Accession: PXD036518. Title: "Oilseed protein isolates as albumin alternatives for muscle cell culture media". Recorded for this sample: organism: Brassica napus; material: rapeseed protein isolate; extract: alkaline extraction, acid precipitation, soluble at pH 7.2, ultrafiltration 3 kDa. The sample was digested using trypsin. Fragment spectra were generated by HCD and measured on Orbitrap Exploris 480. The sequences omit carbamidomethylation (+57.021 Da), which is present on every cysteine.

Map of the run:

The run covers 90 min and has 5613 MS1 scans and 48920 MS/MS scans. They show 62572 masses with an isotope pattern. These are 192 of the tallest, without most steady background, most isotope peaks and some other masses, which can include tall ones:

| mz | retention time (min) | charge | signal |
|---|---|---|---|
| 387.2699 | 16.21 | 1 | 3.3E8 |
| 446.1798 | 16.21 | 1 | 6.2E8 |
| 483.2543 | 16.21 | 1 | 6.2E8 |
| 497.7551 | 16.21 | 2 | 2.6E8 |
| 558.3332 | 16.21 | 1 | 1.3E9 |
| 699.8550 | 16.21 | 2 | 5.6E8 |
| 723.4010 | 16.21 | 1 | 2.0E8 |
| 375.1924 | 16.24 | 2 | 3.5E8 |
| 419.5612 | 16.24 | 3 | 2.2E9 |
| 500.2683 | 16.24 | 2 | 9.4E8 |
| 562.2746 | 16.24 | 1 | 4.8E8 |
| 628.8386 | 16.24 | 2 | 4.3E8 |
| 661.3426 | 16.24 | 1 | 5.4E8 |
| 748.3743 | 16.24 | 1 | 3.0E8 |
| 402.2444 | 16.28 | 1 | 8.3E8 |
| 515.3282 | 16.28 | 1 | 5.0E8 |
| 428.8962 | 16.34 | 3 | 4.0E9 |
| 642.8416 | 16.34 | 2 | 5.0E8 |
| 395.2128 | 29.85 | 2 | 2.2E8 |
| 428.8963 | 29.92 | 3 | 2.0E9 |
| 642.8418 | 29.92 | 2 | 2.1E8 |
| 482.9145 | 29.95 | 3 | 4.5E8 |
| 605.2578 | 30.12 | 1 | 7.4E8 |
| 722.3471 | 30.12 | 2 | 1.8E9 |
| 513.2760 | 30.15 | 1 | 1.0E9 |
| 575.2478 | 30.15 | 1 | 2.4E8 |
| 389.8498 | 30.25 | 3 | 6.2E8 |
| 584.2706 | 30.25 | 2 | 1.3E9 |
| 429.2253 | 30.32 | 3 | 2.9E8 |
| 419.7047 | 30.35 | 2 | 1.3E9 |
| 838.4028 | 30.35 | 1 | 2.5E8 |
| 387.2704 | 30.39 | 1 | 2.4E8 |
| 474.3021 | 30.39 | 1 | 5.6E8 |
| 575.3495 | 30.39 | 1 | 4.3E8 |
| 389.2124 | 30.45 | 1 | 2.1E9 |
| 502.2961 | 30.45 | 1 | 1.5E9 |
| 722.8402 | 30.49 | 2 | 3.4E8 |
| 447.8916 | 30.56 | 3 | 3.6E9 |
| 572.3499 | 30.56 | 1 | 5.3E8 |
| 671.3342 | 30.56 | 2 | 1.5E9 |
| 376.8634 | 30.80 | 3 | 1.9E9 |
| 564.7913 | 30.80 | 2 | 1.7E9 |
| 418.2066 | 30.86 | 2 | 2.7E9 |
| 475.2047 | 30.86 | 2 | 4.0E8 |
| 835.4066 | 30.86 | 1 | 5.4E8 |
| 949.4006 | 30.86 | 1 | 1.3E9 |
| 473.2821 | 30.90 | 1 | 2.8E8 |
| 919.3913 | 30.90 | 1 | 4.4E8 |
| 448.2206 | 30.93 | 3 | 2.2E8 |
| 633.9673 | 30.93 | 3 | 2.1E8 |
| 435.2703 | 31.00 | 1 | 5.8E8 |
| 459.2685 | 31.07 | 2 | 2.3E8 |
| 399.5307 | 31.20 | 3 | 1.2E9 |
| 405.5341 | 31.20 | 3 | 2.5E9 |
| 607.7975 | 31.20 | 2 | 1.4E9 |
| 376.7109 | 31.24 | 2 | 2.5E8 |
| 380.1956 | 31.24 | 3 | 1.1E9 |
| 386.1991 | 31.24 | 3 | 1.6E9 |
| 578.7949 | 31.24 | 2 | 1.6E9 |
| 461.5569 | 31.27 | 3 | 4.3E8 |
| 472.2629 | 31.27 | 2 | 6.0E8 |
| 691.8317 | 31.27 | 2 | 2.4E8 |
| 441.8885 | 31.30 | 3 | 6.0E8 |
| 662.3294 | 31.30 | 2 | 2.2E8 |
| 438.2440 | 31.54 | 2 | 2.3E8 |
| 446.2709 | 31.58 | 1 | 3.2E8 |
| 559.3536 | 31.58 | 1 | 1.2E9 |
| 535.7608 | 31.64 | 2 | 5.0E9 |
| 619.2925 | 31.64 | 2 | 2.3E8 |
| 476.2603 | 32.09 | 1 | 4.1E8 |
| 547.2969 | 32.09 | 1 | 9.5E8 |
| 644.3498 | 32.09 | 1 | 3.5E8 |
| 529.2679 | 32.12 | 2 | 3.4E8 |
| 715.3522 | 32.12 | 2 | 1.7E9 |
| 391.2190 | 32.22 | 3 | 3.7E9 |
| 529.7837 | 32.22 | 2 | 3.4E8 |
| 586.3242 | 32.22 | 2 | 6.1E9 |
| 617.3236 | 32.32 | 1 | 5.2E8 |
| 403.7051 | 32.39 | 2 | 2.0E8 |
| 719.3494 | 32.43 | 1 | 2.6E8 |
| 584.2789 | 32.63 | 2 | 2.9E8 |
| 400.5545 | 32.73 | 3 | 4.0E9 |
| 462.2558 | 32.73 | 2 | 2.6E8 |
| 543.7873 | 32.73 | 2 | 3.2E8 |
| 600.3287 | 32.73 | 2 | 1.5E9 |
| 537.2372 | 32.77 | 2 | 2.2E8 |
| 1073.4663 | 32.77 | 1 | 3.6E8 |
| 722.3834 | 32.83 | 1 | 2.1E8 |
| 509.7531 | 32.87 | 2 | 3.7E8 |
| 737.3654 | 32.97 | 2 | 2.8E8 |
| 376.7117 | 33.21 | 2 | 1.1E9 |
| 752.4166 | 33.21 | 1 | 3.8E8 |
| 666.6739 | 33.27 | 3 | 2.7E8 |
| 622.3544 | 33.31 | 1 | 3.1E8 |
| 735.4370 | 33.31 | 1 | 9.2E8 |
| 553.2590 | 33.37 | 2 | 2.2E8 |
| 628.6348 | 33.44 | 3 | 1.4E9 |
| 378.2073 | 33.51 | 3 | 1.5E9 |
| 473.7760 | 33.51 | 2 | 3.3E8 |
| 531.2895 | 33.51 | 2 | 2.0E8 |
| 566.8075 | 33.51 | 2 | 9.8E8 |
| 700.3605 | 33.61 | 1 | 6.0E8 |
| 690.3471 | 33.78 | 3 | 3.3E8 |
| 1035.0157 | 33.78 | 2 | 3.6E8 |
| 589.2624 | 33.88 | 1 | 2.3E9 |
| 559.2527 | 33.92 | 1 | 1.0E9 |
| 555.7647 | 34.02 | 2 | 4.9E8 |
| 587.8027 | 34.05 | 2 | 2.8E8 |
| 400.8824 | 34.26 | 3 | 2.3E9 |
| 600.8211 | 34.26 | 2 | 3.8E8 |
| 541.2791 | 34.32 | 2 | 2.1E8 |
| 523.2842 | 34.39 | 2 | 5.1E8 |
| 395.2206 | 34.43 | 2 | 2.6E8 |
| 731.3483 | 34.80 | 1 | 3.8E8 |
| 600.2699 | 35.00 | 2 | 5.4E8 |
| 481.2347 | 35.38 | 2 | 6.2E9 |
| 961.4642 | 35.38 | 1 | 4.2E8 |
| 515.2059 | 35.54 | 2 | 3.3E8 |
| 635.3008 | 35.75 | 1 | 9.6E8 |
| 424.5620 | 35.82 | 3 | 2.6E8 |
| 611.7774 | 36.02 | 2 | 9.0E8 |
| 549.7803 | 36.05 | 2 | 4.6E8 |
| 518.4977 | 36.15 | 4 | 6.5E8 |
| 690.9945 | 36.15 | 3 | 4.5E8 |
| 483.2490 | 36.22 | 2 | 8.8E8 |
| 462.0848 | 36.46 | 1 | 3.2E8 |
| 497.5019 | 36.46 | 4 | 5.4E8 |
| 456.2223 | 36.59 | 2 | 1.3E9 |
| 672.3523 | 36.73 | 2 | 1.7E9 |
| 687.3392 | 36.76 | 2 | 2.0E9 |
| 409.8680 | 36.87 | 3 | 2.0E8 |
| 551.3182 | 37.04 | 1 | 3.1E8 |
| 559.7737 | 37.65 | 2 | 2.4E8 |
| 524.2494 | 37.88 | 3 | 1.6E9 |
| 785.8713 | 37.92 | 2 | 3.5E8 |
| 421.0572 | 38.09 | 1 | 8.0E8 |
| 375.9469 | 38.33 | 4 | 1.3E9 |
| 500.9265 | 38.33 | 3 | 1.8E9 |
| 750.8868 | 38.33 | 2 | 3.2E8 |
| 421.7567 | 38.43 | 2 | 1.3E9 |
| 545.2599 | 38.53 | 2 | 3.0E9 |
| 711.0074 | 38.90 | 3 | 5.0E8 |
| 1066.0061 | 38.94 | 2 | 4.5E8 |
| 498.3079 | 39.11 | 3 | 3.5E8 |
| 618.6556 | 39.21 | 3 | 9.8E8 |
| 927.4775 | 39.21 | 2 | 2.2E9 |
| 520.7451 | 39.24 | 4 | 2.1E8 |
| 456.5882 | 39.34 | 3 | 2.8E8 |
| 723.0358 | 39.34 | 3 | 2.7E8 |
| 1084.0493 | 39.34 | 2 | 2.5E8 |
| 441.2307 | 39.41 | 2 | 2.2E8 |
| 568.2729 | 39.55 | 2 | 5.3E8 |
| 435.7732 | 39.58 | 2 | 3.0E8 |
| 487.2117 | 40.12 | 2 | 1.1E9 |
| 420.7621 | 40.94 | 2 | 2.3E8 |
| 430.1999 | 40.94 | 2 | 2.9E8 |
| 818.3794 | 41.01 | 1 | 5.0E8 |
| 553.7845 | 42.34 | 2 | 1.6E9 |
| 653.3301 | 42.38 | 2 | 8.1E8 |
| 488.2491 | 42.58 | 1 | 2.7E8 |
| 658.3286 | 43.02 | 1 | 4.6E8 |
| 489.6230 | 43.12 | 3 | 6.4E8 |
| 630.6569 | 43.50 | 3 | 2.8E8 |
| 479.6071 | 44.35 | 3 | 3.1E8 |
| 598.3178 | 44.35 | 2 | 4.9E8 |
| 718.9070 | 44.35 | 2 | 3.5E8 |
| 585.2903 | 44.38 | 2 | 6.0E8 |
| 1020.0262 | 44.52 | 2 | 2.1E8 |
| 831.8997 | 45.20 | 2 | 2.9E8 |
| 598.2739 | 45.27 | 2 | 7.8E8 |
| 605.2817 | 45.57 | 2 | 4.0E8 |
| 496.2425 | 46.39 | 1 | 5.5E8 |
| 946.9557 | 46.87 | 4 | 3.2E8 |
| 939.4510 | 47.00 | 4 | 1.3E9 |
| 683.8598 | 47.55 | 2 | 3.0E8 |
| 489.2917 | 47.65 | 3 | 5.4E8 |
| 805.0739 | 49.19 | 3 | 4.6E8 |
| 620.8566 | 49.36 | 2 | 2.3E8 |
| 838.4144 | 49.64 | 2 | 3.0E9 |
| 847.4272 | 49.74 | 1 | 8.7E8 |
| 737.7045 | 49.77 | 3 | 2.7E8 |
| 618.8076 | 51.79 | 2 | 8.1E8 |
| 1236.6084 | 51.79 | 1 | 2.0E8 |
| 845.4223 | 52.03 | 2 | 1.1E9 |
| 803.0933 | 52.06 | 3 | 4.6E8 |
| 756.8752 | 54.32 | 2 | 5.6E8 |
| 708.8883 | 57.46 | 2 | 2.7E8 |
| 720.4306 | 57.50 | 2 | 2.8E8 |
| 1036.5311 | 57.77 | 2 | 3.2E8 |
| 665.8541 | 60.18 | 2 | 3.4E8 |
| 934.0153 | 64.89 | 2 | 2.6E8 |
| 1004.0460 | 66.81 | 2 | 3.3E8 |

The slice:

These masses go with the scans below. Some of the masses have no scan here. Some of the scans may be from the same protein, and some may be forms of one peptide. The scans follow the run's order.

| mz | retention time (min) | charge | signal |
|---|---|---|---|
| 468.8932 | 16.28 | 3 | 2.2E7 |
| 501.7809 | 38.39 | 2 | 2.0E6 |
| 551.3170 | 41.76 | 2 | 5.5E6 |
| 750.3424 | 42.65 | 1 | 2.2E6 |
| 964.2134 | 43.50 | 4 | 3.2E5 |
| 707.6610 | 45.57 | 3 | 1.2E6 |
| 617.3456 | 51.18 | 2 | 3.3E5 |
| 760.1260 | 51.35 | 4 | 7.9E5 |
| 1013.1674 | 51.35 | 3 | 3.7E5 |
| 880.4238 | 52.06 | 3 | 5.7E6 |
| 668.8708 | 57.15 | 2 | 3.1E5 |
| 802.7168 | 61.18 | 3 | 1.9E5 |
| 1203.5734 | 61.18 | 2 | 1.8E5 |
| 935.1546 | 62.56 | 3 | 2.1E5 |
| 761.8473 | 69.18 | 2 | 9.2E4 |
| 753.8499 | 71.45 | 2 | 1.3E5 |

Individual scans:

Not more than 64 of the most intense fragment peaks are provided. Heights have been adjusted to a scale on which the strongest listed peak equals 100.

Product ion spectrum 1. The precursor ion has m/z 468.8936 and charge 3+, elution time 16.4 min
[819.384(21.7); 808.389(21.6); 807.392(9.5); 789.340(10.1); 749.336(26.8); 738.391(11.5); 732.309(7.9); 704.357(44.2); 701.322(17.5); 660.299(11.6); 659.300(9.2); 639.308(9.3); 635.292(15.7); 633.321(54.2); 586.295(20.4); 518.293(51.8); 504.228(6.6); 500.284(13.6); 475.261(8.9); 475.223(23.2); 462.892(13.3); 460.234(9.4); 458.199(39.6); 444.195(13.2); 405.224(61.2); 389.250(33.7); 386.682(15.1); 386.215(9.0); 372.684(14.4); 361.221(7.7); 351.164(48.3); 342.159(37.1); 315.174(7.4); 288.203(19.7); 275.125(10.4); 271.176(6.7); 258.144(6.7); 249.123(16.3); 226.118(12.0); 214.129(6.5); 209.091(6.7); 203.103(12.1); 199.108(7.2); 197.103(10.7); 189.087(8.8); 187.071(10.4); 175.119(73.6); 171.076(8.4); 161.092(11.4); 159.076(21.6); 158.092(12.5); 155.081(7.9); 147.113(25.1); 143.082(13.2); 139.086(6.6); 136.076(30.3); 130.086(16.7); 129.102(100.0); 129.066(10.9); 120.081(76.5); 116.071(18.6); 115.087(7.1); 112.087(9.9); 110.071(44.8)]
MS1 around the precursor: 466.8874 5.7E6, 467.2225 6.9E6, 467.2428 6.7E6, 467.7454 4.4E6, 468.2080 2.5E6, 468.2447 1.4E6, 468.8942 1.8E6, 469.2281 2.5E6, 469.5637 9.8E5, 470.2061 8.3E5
Shortlist:
* GREDKDADETLR, 99%
Source protein: 3-oxoacyl-[acyl-carrier-protein] reductase (HID58_020109, A0ABQ8DEQ3)
Peaks accounted for:
y1	175.12
y5	633.32
y4	518.29
b6^2	351.16
y6	704.36
b4	458.20
b6-H2O^2	342.16
y3	389.25
y7	819.38
internal DA-CO	159.08
b5	586.30
y2	288.20
b6	701.32
b7^2	386.68
y4-H2O	500.28
parent-H2O^3	462.89
b8^2	444.20
y1-NH3	158.09
b2-NH3	197.10
internal DA	187.07
imm. R-NH3	112.09
a3	315.17
y2-NH3	271.18
b2	214.13

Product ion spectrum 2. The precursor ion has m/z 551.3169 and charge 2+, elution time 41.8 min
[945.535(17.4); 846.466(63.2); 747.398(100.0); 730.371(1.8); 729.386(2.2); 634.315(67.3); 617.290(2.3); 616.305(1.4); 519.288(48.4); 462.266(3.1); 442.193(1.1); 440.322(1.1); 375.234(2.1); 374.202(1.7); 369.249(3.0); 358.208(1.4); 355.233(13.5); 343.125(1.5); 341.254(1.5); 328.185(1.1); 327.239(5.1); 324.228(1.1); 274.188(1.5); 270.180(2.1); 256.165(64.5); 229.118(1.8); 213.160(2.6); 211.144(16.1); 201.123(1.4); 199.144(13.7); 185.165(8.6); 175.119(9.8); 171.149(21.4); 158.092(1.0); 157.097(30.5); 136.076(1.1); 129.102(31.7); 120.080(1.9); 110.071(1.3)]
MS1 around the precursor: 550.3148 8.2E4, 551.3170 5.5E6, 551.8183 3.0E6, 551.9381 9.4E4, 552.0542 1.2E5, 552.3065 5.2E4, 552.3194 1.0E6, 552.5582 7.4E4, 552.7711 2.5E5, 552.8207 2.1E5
Shortlist:
* GVVVIDGSTVR, 99%
Source protein: EF-hand domain-containing protein (LOC100792416, K7L8B5, Glycine max)
Peaks accounted for:
y7	747.40
y6	634.32
b3	256.17
y8	846.47
y5	519.29
a2	129.10
b2	157.10
internal VV-CO	171.15
y9	945.54
internal VV	199.14
b4	355.23
y1	175.12
internal VI-CO	185.17
a4	327.24
y4	462.27
internal VI	213.16
y6-NH3	617.29
y7-H2O	729.39
y3	375.23
y7-NH3	730.37
internal ID	229.12
y7^2	374.20
y2	274.19
y6-H2O	616.31
y3-NH3	358.21
internal TV	201.12
internal VID	328.19
y1-NH3	158.09

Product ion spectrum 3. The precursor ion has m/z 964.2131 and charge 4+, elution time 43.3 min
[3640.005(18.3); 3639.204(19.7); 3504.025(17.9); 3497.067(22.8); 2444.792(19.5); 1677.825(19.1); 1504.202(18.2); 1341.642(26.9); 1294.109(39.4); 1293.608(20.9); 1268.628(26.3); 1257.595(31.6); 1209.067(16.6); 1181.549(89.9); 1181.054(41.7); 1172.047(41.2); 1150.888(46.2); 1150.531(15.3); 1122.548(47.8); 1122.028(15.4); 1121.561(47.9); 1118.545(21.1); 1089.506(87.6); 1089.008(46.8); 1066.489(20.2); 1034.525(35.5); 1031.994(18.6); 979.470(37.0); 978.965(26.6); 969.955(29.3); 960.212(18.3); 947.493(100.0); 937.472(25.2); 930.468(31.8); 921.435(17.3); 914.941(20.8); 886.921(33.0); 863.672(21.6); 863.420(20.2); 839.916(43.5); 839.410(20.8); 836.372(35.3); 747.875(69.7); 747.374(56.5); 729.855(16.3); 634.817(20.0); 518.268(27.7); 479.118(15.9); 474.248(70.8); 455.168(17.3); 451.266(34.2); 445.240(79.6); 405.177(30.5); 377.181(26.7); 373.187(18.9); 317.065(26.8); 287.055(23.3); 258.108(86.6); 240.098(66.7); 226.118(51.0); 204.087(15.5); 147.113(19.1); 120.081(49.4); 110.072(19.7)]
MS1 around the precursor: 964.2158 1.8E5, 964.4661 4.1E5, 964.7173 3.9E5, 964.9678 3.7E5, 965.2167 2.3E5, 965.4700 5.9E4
Shortlist:
* (ac)-ASGFPPQKQETQPGVQHAMDPSPQFSSPNYKPSNK, 90%
Source protein: 3-oxoacyl-[acyl-carrier-protein] reductase (HID58_020109, A0ABQ8DEQ3)
Peaks accounted for:
y8	947.49
b22^2 iso1	1181.55
b20^2 iso1	1089.51
b3	258.11
y4	445.24
y8^2	474.25
y13^2 iso1	747.88
b3-H2O	240.10
y13^2	747.37
internal PQ	226.12
imm. F	120.08
y10	1121.56
b20^2	1089.01
b22^2	1181.05
b22-H2O^2	1172.05
b24^2 iso1	1294.11
y9	1034.53
internal PPQK	451.27
b4	405.18
b12	1341.64
a4	377.18
y11	1268.63
b24^2	1293.61
y15^2	839.41
y19^2	1066.49
y11^2	634.82
imm. H	110.07
y15	1677.83
y1	147.11
internal PQF	373.19
internal HAMD	455.17

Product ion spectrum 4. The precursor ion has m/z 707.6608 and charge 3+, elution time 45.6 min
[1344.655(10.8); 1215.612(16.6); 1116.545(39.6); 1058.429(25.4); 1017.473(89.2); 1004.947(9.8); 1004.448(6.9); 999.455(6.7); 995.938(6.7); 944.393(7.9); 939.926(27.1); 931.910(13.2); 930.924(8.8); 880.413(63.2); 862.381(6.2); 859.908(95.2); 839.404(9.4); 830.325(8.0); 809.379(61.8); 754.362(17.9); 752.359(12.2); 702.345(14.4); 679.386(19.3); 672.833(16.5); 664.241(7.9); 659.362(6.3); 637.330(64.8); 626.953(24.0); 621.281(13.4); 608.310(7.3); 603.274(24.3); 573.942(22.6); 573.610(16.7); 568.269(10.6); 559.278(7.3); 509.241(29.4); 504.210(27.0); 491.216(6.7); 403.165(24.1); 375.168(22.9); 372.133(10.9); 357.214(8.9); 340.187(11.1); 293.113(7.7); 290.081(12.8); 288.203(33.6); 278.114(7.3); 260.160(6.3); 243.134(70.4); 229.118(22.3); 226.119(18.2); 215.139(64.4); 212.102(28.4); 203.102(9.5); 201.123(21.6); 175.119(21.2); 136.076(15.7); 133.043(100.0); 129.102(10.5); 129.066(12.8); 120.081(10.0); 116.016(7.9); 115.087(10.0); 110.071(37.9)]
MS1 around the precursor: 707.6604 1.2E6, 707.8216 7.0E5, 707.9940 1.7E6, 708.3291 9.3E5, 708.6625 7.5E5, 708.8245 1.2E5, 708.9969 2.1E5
Shortlist:
* IECPNYEVVHAGN(deam)GYEIR, 99%
Source protein: BnaA06g38400D protein (BnaA06g38400D, A0A078JEK3)
Peaks accounted for:
imm. C(cam)	133.04
y15^2	859.91
y9	1017.47
b2	243.13
y5	637.33
a2	215.14
y8	880.41
y7	809.38
y10	1116.55
imm. H	110.07
y2	288.20
y9^2	509.24
internal PN	212.10
y16^2	939.93
internal PNYE	504.21
internal PNYEV	603.27
b3	403.17
y16^3	626.95
a3	375.17
y15^3 iso1	573.94
internal EV	229.12
internal EV-CO	201.12
y1	175.12
y13^2	754.36
y15^3	573.61
y11	1215.61
y12^2	672.83
imm. Y	136.08
internal PNYEVV	702.35
b10^2	621.28
internal EC	290.08
internal AG	129.07
y6	752.36
internal CPN	372.13
y12	1344.66
y17^2 iso1	1004.95
y16-H2O^2	930.92
internal YE	293.11
y11^2	608.31
internal NY	278.11
y17^2	1004.45
y9-H2O	999.46
y17-NH3^2	995.94

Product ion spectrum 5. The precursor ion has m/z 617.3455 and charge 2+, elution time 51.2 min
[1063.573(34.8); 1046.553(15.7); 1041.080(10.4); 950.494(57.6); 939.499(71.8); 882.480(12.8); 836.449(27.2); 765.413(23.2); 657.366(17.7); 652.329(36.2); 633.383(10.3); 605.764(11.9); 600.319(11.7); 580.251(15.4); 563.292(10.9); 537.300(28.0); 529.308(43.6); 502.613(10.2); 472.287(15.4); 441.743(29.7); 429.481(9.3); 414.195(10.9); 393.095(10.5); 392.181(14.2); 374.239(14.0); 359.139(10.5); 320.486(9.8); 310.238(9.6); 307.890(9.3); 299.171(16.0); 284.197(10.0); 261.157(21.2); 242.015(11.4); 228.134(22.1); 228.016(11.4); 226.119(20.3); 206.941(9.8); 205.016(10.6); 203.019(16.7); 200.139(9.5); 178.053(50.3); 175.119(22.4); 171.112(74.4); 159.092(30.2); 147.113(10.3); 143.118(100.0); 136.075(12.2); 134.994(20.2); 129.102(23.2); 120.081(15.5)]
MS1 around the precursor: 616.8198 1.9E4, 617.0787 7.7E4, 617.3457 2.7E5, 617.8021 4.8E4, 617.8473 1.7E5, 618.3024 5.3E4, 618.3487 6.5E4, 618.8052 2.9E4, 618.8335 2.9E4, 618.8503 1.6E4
Shortlist:
* AVLNAIDYLNK, 99%
Source protein: Formamidase (HID58_000139, A0ABQ8EFM9)
Peaks accounted for:
a2	143.12
b2	171.11
y8	950.49
y5	652.33
y9	1063.57
y4	537.30
y7	836.45
y1-H2O	129.10
y6	765.41
internal LN	228.13
y2	261.16
internal LNA	299.17
y9-NH3	1046.55
internal IDY	392.18
y3	374.24
imm. Y	136.08
internal NAID	414.20
y1	147.11
b3	284.20
internal LN-CO	200.14

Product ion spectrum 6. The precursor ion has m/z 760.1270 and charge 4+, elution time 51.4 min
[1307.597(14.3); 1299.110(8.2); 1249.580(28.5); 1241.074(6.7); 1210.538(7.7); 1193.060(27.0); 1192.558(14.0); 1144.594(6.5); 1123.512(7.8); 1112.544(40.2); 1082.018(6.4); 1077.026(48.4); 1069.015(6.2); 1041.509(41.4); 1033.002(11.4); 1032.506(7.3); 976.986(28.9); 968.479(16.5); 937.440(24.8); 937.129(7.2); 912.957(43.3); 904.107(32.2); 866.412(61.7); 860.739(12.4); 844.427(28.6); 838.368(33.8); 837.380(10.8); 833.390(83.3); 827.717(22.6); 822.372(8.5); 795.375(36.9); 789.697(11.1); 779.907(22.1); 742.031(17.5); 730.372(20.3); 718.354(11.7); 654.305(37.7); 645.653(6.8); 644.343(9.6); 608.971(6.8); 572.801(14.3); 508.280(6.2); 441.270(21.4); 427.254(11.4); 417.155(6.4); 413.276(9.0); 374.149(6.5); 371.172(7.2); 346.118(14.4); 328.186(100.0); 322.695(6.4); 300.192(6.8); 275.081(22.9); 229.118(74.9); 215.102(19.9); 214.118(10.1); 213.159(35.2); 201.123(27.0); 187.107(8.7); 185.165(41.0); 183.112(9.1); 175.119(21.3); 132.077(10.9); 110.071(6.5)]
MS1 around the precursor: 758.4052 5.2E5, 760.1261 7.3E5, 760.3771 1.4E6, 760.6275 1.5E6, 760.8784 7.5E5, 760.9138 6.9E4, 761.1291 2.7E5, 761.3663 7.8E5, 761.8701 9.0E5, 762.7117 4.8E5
Shortlist:
* IDVLVNCAAEQHEVSIDEIEEARLER, 99%
Source protein: 3-oxoacyl-[acyl-carrier-protein] reductase (HID58_020109, A0ABQ8DEQ3)
Peaks accounted for:
b3	328.19
b15^2	833.39
b2	229.12
y22^3	866.41
y18^2	1077.03
y15^2	912.96
y17^2	1041.51
internal VL-CO	185.17
y19^2	1112.54
y20^3	795.38
internal VL	213.16
y23^3	904.11
y16^2	976.99
y14^2	844.43
y21^2	1249.58
a2	201.12
y20^2 iso1	1193.06
internal NC	275.08
y13^2	779.91
b4	441.27
y1	175.12
y12^2	730.37
internal DV	215.10
y19^3	742.03
y16-NH3^2	968.48
internal NCA	346.12
y9^2	572.80
y20^2	1192.56
y18^3	718.35
internal DVLV	427.25
y17-NH3^2	1033.00
internal VN	214.12
a4	413.28
internal VS	187.11
y22^2	1299.11
y17-H2O^2	1032.51
y24^3	937.13
y15^3	608.97
a3	300.19
y21-NH3^2	1241.07
imm. H	110.07
internal VNC	374.15
y9	1144.59
y5^2	322.70
internal NCAA	417.16
y8^2	508.28

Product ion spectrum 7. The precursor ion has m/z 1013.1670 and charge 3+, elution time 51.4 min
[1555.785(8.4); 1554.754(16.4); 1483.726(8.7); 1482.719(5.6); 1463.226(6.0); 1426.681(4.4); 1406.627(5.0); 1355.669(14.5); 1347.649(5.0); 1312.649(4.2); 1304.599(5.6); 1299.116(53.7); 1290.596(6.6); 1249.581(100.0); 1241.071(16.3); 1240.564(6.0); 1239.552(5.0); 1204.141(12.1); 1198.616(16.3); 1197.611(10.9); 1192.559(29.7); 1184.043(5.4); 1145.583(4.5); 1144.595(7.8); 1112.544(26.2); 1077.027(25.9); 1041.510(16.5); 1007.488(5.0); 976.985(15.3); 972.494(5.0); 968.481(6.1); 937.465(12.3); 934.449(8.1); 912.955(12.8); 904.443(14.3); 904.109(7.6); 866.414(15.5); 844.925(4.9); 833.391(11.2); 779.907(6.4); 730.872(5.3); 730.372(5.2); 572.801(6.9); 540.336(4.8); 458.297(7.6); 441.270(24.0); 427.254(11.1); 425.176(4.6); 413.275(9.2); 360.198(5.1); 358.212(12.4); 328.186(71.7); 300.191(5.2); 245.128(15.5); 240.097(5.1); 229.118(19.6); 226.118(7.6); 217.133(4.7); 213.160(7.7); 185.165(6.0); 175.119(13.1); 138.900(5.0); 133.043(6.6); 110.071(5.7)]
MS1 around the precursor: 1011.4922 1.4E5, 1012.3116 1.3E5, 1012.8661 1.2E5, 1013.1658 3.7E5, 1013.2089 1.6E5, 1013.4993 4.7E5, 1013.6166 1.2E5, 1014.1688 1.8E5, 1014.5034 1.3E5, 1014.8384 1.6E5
Same neutral mass as scan 6, in a different charge state and at about the same time. Shared peaks include scan 6's y16^2, y17^2, y18^2, y19^2, y20^2, y21^2, y22^2 and y23^3.
Shortlist:
* IDVLVNCAAEQHEVSIDEIEEARLER, 99%
Source protein: 3-oxoacyl-[acyl-carrier-protein] reductase (HID58_020109, A0ABQ8DEQ3)
Peaks accounted for:
y21^2	1249.58
b3	328.19
y22^2	1299.12
y20^2	1192.56
y19^2	1112.54
y18^2	1077.03
b4	441.27
b2	229.12
y17^2	1041.51
y21-NH3^2	1241.07
y16^2	976.99
y23^2	1355.67
y15-NH3^2	904.44
y1	175.12
y15^2	912.96
b15^2	833.39
internal DVLV	427.25
a4	413.28
y9	1144.60
internal VL	213.16
y23^3	904.11
y9^2	572.80
y22-NH3^2	1290.60
imm. C(cam)	133.04
y13^2	779.91
y16-NH3^2	968.48
internal VL-CO	185.17
imm. H	110.07
y20-NH3^2	1184.04
y12^2 iso1	730.87
a3	300.19
y12^2	730.37
parent-NH3^3	1007.49
b5	540.34

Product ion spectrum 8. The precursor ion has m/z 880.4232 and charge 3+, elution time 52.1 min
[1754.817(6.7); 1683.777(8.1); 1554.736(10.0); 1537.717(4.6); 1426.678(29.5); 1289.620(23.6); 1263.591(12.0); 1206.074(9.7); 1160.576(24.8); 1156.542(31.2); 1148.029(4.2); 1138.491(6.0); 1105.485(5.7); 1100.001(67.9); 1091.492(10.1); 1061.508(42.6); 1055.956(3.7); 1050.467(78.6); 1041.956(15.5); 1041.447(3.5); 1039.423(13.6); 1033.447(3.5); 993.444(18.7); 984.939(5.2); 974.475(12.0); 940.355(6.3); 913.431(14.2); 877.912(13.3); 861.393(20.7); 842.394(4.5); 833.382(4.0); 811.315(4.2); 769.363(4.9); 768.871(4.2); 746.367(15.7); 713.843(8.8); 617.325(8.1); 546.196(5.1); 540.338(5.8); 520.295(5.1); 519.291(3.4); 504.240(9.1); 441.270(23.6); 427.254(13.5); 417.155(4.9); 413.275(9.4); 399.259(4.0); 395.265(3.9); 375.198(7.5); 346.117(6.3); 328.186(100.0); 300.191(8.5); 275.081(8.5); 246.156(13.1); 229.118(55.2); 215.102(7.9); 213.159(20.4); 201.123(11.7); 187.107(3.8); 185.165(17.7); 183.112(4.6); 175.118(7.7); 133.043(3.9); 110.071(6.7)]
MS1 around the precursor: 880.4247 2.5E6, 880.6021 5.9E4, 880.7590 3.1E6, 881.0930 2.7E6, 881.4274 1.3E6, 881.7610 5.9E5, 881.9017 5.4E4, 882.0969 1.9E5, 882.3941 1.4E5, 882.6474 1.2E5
Relative to scan 6, this peptide measures about 398.23 Da lighter. Recurring here: scan 6's b2, b3, b4 and y1. Shifted by that mass, divided by the ion's charge: that scan's y9 to 746.37 (y6 here), y15^2 to 713.84 (y12^2 here), y17^2 to 842.39 (y14^2 here), y18^2 to 877.91 (y15^2 here), y19^2 to 913.43 (y16^2 here).
Shortlist:
* IDVLVNCAAEQHEVSIDEIEEAR, 99%
Source protein: 3-oxoacyl-[acyl-carrier-protein] reductase (HID58_020109, A0ABQ8DEQ3)
Peaks accounted for:
b3	328.19
y18^2	1050.47
y19^2	1100.00
b2	229.12
y9	1061.51
y20^2	1156.54
y12	1426.68
y10	1160.58
b4	441.27
y11	1289.62
y7	861.39
internal VL	213.16
y17^2	993.44
internal VL-CO	185.17
y6	746.37
y18-NH3^2	1041.96
y16^2	913.43
internal DVLV	427.25
y15^2	877.91
y2	246.16
y22^2	1263.59
y8	974.48
a2	201.12
y19-NH3^2	1091.49
y13	1554.74
y21^2	1206.07
a4	413.28
y4	504.24
y12^2	713.84
internal NC	275.08
a3	300.19
y14	1683.78
y5	617.33
internal DV	215.10
y1	175.12
y3	375.20
imm. H	110.07
y15	1754.82
internal NCA	346.12
b5	540.34
y17-NH3^2	984.94
internal NCAA	417.16
y13-NH3^2	769.36
y13-NH3	1537.72
y14^2	842.39
y13-H2O^2	768.87
y20-NH3^2	1148.03
y14-H2O^2	833.38
imm. C(cam)	133.04
internal VS	187.11

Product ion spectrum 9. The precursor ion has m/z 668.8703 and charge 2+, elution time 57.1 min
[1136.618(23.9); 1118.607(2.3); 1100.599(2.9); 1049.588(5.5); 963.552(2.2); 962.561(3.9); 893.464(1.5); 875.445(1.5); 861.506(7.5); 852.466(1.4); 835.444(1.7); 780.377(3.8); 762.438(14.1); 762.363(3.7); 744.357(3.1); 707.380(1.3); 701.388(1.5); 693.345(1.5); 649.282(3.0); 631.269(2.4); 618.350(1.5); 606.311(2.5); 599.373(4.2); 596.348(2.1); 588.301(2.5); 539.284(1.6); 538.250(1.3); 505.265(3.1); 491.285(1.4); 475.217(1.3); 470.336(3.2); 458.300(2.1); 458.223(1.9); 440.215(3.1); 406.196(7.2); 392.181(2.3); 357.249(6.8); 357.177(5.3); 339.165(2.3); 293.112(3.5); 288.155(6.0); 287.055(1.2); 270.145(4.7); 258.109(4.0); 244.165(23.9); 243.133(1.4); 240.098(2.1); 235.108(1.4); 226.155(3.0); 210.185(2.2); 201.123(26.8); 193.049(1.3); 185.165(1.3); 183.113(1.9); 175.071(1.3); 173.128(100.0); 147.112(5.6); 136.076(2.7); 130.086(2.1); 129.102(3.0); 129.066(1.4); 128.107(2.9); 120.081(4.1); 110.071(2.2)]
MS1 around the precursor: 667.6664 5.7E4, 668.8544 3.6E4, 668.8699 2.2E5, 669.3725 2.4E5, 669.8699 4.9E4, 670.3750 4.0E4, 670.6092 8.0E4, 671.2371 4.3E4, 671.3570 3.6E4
Shortlist: unidentified

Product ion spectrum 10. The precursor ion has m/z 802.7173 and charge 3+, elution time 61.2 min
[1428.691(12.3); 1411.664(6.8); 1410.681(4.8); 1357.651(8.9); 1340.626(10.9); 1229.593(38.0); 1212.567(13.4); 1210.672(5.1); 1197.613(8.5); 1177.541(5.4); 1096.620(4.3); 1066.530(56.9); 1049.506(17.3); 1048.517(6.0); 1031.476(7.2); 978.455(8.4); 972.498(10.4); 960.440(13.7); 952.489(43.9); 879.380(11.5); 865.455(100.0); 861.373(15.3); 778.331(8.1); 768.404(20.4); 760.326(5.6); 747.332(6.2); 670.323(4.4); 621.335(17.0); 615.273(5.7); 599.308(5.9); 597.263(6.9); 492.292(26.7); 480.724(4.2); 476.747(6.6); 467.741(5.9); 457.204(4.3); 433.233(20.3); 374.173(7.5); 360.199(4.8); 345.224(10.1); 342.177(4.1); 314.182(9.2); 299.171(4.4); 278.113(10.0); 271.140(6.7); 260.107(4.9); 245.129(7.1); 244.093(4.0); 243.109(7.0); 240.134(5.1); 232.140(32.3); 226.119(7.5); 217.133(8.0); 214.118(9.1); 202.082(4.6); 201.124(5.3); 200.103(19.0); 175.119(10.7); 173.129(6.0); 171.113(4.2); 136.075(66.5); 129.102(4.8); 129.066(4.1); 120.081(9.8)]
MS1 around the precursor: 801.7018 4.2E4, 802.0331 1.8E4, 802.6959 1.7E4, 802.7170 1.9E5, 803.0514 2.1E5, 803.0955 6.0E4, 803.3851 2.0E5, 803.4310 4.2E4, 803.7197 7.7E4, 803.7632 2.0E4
Shortlist:
* GGVGADSAYTVAQYNSPFEFIGR, 99%
Source protein: BnaA06g38400D protein (BnaA06g38400D, A0A078JEK3)
Peaks accounted for:
y7	865.46
imm. Y	136.08
y9	1066.53
y8	952.49
y10	1229.59
y2	232.14
y4	492.29
y6	768.40
y7^2	433.23
internal AQ	200.10
y5	621.34
b10-H2O	861.37
b11-H2O	960.44
y10-NH3	1212.57
y12	1428.69
b10	879.38
y1	175.12
y3	345.22
internal YN	278.11
imm. F	120.08
a5	314.18
b3	214.12
y11	1357.65
b11	978.46
b9	778.33
internal PF-CO	217.13
internal PFE	374.17
b12-H2O	1031.48
internal PF	245.13
b8-H2O	597.26
y12-NH3	1411.66
b4	271.14
y8^2	476.75
y9-H2O	1048.52
internal TV-CO	173.13
y8-H2O^2	467.74
b8	615.27
b9-H2O	760.33
b13	1177.54
internal TV	201.12
y12-H2O	1410.68
internal NS	202.08
internal VAQ	299.17
y11-H2O^2	670.32
b6	457.20
internal VA	171.11
b5	342.18
internal GA	129.07
internal GAD	244.09

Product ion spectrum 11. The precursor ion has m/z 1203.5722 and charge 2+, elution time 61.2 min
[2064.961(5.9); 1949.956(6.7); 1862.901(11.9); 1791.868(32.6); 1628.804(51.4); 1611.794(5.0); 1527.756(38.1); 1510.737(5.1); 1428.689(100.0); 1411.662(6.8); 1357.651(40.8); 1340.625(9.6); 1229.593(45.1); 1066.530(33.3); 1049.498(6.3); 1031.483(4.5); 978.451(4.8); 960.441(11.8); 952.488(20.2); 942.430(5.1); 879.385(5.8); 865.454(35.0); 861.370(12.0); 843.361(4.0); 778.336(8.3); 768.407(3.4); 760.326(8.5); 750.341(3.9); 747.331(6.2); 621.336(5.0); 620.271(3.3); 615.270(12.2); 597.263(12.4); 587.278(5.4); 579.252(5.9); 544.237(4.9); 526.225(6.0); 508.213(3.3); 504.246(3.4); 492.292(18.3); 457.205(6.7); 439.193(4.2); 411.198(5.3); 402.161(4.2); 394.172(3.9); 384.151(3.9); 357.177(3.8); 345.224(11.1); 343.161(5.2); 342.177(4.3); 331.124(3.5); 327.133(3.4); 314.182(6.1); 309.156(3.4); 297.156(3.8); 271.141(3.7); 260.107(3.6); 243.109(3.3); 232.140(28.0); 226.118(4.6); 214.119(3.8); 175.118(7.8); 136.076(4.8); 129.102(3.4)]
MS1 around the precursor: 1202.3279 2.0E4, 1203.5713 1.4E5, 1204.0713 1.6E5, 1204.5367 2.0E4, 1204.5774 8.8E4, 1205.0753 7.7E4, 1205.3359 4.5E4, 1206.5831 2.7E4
Same neutral mass as scan 10, at another charge and at about the same time. Recurring here: scan 10's y5, y6, y7, y8, y9, y10, y11 and y12.
Shortlist:
* GGVGADSAYTVAQYNSPFEFIGR, 99%
Source protein: BnaA06g38400D protein (BnaA06g38400D, A0A078JEK3)
Peaks accounted for:
y12	1428.69
y14	1628.80
y10	1229.59
y11	1357.65
y13	1527.76
y7	865.45
y9	1066.53
y15	1791.87
y2	232.14
y8	952.49
y4	492.29
b8-H2O	597.26
b8	615.27
b10-H2O	861.37
y16	1862.90
b11-H2O	960.44
y3	345.22
b9-H2O	760.33
b9	778.34
y1	175.12
y12-NH3	1411.66
y17	1949.96
b6	457.21
b12	1049.50
a5	314.18
b7-H2O	526.23
y18	2064.96
b10	879.39
a8	587.28
internal VGAD	343.16
y13-NH3	1510.74
y5	621.34
y14-NH3	1611.79
b7	544.24
b11	978.45
imm. Y	136.08
b12-H2O	1031.48
b5	342.18
b6-H2O	439.19
a9	750.34
b3	214.12
b4	271.14
internal GADS	331.12
y6	768.41

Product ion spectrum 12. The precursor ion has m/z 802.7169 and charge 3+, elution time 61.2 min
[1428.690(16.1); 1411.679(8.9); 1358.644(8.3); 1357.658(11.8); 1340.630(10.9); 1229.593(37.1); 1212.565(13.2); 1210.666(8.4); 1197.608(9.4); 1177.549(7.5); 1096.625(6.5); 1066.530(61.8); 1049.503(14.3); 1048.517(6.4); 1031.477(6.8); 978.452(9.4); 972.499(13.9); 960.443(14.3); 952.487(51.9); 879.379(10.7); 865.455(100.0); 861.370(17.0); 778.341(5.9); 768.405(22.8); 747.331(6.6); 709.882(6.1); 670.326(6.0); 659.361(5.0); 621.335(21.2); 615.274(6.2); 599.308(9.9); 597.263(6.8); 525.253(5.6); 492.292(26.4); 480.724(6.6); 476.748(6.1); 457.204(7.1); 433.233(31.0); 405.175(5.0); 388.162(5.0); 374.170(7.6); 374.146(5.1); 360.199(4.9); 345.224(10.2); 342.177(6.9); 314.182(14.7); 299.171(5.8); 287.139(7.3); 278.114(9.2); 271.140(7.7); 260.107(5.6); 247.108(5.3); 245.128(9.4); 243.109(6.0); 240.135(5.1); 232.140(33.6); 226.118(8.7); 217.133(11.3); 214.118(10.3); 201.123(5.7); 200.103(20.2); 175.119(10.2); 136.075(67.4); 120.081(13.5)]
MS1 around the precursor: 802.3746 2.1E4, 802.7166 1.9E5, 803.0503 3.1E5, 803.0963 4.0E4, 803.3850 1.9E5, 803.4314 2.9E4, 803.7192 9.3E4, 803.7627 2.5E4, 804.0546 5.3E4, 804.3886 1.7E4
The same neutral mass as scan 11, in a different charge state and at about the same time. The peaks in common include scan 11's y5, y6, y7, y8, y9, y10, y11 and y12.
Shortlist:
* GGVGADSAYTVAQYNSPFEFIGR, 99%
Source protein: BnaA06g38400D protein (BnaA06g38400D, A0A078JEK3)
Peaks accounted for:
y7	865.46
imm. Y	136.08
y9	1066.53
y8	952.49
y10	1229.59
y2	232.14
y7^2	433.23
y4	492.29
y6	768.41
y5	621.34
internal AQ	200.10
b10-H2O	861.37
y12	1428.69
a5	314.18
b11-H2O	960.44
imm. F	120.08
y10-NH3	1212.57
y11	1357.66
internal PF-CO	217.13
b10	879.38
b3	214.12
y1	175.12
y3	345.22
b11	978.45
internal PF	245.13
internal YN	278.11
b4	271.14
internal PFE	374.17
b13	1177.55
b6	457.20
b5	342.18
b8-H2O	597.26
b12-H2O	1031.48
y9-H2O	1048.52
b8	615.27
y8^2	476.75
y11-H2O^2	670.33
b9	778.34
internal VAQ	299.17
internal TV	201.12
y9-NH3^2	525.25

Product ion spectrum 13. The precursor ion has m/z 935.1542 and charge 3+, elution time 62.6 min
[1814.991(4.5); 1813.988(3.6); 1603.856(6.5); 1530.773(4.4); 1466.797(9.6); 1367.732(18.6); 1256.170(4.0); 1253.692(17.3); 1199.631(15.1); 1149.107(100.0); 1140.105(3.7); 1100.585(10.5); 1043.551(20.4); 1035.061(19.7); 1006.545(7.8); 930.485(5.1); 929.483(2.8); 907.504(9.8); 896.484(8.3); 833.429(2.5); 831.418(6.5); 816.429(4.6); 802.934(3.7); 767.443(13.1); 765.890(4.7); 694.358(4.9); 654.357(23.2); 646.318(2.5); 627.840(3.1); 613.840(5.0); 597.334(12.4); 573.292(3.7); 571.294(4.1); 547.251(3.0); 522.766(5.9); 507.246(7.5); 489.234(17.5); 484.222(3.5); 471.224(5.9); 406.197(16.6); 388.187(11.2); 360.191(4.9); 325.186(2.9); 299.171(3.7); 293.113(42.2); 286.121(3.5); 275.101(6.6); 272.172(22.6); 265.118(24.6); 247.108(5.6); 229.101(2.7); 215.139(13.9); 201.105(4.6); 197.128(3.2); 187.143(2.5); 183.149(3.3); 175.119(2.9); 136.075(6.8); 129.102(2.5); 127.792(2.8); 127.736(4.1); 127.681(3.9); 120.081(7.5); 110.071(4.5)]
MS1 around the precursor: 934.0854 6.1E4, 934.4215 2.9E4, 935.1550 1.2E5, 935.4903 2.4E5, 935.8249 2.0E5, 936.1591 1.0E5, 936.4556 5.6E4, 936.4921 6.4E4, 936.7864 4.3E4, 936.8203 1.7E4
Shortlist:
* EYLTPMGPTPLHVNPIFEIGPVEPR, 99%
Source protein: Formamidase (HID58_000139, A0ABQ8EFM9)
Peaks accounted for:
y21^2	1149.11
b2	293.11
a2	265.12
y6	654.36
y2	272.17
y9	1043.55
y19^2	1035.06
y12	1367.73
b4-H2O	489.23
y11	1253.69
b3	406.20
y22^2	1199.63
internal LT	215.14
y7	767.44
y5	597.33
b3-H2O	388.19
y20^2	1100.59
y16^2	907.50
y13	1466.80
y8	896.48
y18^2	1006.55
imm. F	120.08
b4	507.25
imm. Y	136.08
b2-H2O	275.10
y14	1603.86
internal PM-CO	201.11
y16 iso1	1814.99
imm. H	110.07
y23^2	1256.17
y5^2	299.17
y21-H2O^2	1140.11
y16	1813.99
internal PMG	286.12
internal PMGPT	484.22
internal PV	197.13
y1	175.12
internal NPI	325.19
parent-NH3^3	929.48
internal PM	229.10
internal LT-CO	187.14

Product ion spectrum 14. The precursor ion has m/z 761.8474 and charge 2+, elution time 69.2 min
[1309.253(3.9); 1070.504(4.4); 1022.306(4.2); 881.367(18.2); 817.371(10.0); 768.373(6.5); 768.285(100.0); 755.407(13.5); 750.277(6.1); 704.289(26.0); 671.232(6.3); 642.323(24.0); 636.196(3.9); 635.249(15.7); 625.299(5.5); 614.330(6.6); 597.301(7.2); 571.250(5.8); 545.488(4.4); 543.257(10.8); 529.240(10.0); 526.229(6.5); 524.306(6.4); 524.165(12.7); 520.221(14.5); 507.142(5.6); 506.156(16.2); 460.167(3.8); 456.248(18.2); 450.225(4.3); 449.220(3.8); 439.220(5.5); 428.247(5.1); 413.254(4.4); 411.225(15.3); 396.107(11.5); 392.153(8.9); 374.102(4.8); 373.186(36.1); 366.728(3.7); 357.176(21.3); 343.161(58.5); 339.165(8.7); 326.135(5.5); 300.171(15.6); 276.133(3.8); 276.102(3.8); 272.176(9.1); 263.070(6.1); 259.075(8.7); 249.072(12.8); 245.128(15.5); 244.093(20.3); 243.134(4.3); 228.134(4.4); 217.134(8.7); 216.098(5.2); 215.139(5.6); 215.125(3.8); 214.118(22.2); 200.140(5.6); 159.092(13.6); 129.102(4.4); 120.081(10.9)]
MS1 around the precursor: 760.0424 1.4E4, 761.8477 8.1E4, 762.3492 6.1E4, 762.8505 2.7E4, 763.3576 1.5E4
Shortlist:
* VNEIWLPFQM(ox)DD, 99%
Source protein: BnaA06g38400D protein (BnaA06g38400D, A0A078JEK3)
Peaks accounted for:
y6	768.29
b3	343.16
internal PFQ	373.19
y6-CH4SO	704.29
b5	642.32
b2	214.12
internal NEI	357.18
internal NE	244.09
y7	881.37
b4	456.25
y4-H2O	506.16
internal PFQM(ox)D	635.25
internal IW	300.17
internal PF	245.13
internal PFQM(ox)	520.22
imm. W	159.09
b6	755.41
y2	249.07
y4	524.17
y3	396.11
imm. F	120.08
internal NEIW	543.26
y7-CH4SO	817.37
internal IW-CO	272.18
internal NEI-H2O	339.17
internal PF-CO	217.13
a5	614.33
y5	671.23
internal M(ox)D	263.07
y6-H2O	750.28
internal EI-CO	215.14
y4-NH3	507.14
b3-NH3	326.14
b4-NH3	439.22
b5-NH3	625.30
internal NE-CO	216.10
a4	428.25
internal IWL	413.25
internal EI	243.13
y4-CH4SO	460.17
internal QM(ox)	276.10
internal FQ	276.13

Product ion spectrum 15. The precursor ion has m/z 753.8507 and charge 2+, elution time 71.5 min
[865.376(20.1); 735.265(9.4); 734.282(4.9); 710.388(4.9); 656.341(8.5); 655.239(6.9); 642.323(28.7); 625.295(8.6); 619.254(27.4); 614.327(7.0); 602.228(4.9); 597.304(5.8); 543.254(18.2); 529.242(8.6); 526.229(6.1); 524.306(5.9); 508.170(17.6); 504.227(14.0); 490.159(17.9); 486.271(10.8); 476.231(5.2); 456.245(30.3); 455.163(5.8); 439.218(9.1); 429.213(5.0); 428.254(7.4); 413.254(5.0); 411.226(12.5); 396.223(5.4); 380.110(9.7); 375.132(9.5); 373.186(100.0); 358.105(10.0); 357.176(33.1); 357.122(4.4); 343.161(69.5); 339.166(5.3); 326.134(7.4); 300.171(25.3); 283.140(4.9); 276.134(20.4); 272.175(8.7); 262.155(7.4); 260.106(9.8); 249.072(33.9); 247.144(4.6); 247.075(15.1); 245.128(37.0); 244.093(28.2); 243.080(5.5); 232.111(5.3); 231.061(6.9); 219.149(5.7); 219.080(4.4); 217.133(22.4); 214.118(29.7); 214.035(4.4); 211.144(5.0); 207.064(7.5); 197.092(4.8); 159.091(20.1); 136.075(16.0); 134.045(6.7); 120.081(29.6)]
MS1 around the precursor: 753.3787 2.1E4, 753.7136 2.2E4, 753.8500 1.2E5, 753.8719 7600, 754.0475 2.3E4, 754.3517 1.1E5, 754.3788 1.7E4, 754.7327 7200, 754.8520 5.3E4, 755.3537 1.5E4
Against scan 14, the neutral mass is about 15.99 Da lighter. Recurring here: scan 14's b2, b3, b4, b5 and y2. Moved by the same mass: that scan's y3 to 380.11, y4 to 508.17, y5 to 655.24, y7 to 865.38.
Shortlist:
* VNEIWLPFQMDD, 99%
Source protein: BnaA06g38400D protein (BnaA06g38400D, A0A078JEK3)
Peaks accounted for:
internal PFQ	373.19
b3	343.16
y2	249.07
internal NEI	357.18
b4	456.25
b2	214.12
imm. F	120.08
b5	642.32
internal PFQMD	619.25
imm. W	159.09
y7	865.38
internal NEIW	543.25
y4-H2O	490.16
y4	508.17
internal PFQM	504.23
internal LPFQ	486.27
y3	380.11
internal QMD	375.13
y6-NH3	735.27
b4-NH3	439.22
b5-NH3	625.30
b3-NH3	326.13
a5	614.33
y5	655.24
y2-H2O	231.06
y1	134.05
internal NEI-H2O	339.17
internal EIW	429.21
internal IWL	413.25
y6-H2O	734.28
b2-NH3	197.09

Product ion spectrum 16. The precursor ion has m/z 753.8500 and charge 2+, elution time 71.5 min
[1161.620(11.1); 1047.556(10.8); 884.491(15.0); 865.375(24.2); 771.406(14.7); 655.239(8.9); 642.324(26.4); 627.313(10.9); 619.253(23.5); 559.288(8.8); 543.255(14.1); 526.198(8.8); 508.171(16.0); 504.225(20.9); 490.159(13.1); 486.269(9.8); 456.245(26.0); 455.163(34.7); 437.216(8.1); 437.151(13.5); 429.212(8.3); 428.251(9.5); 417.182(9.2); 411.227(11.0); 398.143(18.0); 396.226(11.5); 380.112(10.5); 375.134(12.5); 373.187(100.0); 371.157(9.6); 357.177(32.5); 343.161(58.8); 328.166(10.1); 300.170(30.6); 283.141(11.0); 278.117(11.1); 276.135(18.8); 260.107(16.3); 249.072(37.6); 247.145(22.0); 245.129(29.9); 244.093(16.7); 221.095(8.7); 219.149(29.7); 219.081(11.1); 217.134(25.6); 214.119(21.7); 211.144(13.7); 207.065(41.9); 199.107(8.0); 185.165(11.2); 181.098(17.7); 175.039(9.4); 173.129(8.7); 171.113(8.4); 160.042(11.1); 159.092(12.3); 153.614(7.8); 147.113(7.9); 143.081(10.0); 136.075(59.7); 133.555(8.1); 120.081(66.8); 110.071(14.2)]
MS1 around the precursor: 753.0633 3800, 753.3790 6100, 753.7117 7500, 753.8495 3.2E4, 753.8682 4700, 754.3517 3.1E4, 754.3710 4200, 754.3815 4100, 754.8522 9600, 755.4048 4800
Same precursor as scan 15 and at about the same time. Recurring here: scan 15's b3, b4, b5, y2, y3, y4, y5 and y7.
Shortlist:
* VNEIWLPFQMDD, 98%
Source protein: BnaA06g38400D protein (BnaA06g38400D, A0A078JEK3)
Peaks accounted for:
internal PFQ	373.19
imm. F	120.08
b3	343.16
y2	249.07
internal NEI	357.18
b5	642.32
b4	456.25
y7	865.38
internal PFQMD	619.25
b2	214.12
internal PFQM	504.23
y4	508.17
internal NEIW	543.26
y4-H2O	490.16
internal QMD	375.13
imm. W	159.09
y3	380.11
internal LPFQ	486.27
a4	428.25
y5	655.24
internal EIW	429.21

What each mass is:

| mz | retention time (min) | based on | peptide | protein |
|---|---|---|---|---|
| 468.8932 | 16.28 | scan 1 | GREDKDADETLR | 3-oxoacyl-[acyl-carrier-protein] reductase (A0ABQ8DEQ3) |
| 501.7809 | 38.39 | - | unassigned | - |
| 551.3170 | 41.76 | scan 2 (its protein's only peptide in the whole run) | GVVVIDGSTVR | EF-hand domain-containing protein (K7L8B5) (rests on one peptide) |
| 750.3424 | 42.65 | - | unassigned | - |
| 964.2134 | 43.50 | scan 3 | (ac)-ASGFPPQKQETQPGVQHAMDPSPQFSSPNYKPSNK | 3-oxoacyl-[acyl-carrier-protein] reductase (A0ABQ8DEQ3) |
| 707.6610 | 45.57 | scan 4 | IECPNYEVVHAGN(deam)GYEIR | BnaA06g38400D protein (A0A078JEK3) |
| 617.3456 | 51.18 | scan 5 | AVLNAIDYLNK | Formamidase (A0ABQ8EFM9) |
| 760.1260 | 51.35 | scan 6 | IDVLVNCAAEQHEVSIDEIEEARLER | 3-oxoacyl-[acyl-carrier-protein] reductase (A0ABQ8DEQ3) |
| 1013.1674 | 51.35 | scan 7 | IDVLVNCAAEQHEVSIDEIEEARLER | 3-oxoacyl-[acyl-carrier-protein] reductase (A0ABQ8DEQ3) |
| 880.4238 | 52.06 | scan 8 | IDVLVNCAAEQHEVSIDEIEEAR | 3-oxoacyl-[acyl-carrier-protein] reductase (A0ABQ8DEQ3) |
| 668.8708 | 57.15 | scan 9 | unassigned | - |
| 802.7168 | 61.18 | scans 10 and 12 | GGVGADSAYTVAQYNSPFEFIGR | BnaA06g38400D protein (A0A078JEK3) |
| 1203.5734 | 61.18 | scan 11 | GGVGADSAYTVAQYNSPFEFIGR | BnaA06g38400D protein (A0A078JEK3) |
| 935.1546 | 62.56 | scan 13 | EYLTPMGPTPLHVNPIFEIGPVEPR | Formamidase (A0ABQ8EFM9) |
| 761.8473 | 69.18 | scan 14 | VNEIWLPFQM(ox)DD | BnaA06g38400D protein (A0A078JEK3) |
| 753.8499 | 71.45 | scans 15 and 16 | VNEIWLPFQMDD | BnaA06g38400D protein (A0A078JEK3) |

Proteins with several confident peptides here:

- Scans 1, 3, 6, 7 and 8: 4 peptides of 3-oxoacyl-[acyl-carrier-protein] reductase (HID58_020109, A0ABQ8DEQ3). These scans cover residues 2-36, 73-84 and 124-149 of its 289 residues.
- Scans 4, 10, 11, 12, 14, 15 and 16: 3 peptides of BnaA06g38400D protein (BnaA06g38400D, A0A078JEK3). These scans cover residues 44-61 and 197-231 of its 231 residues.
- Scans 5 and 13: 2 peptides of Formamidase (HID58_000139, A0ABQ8EFM9). These scans cover residues 234-258 and 288-298 of its 698 residues.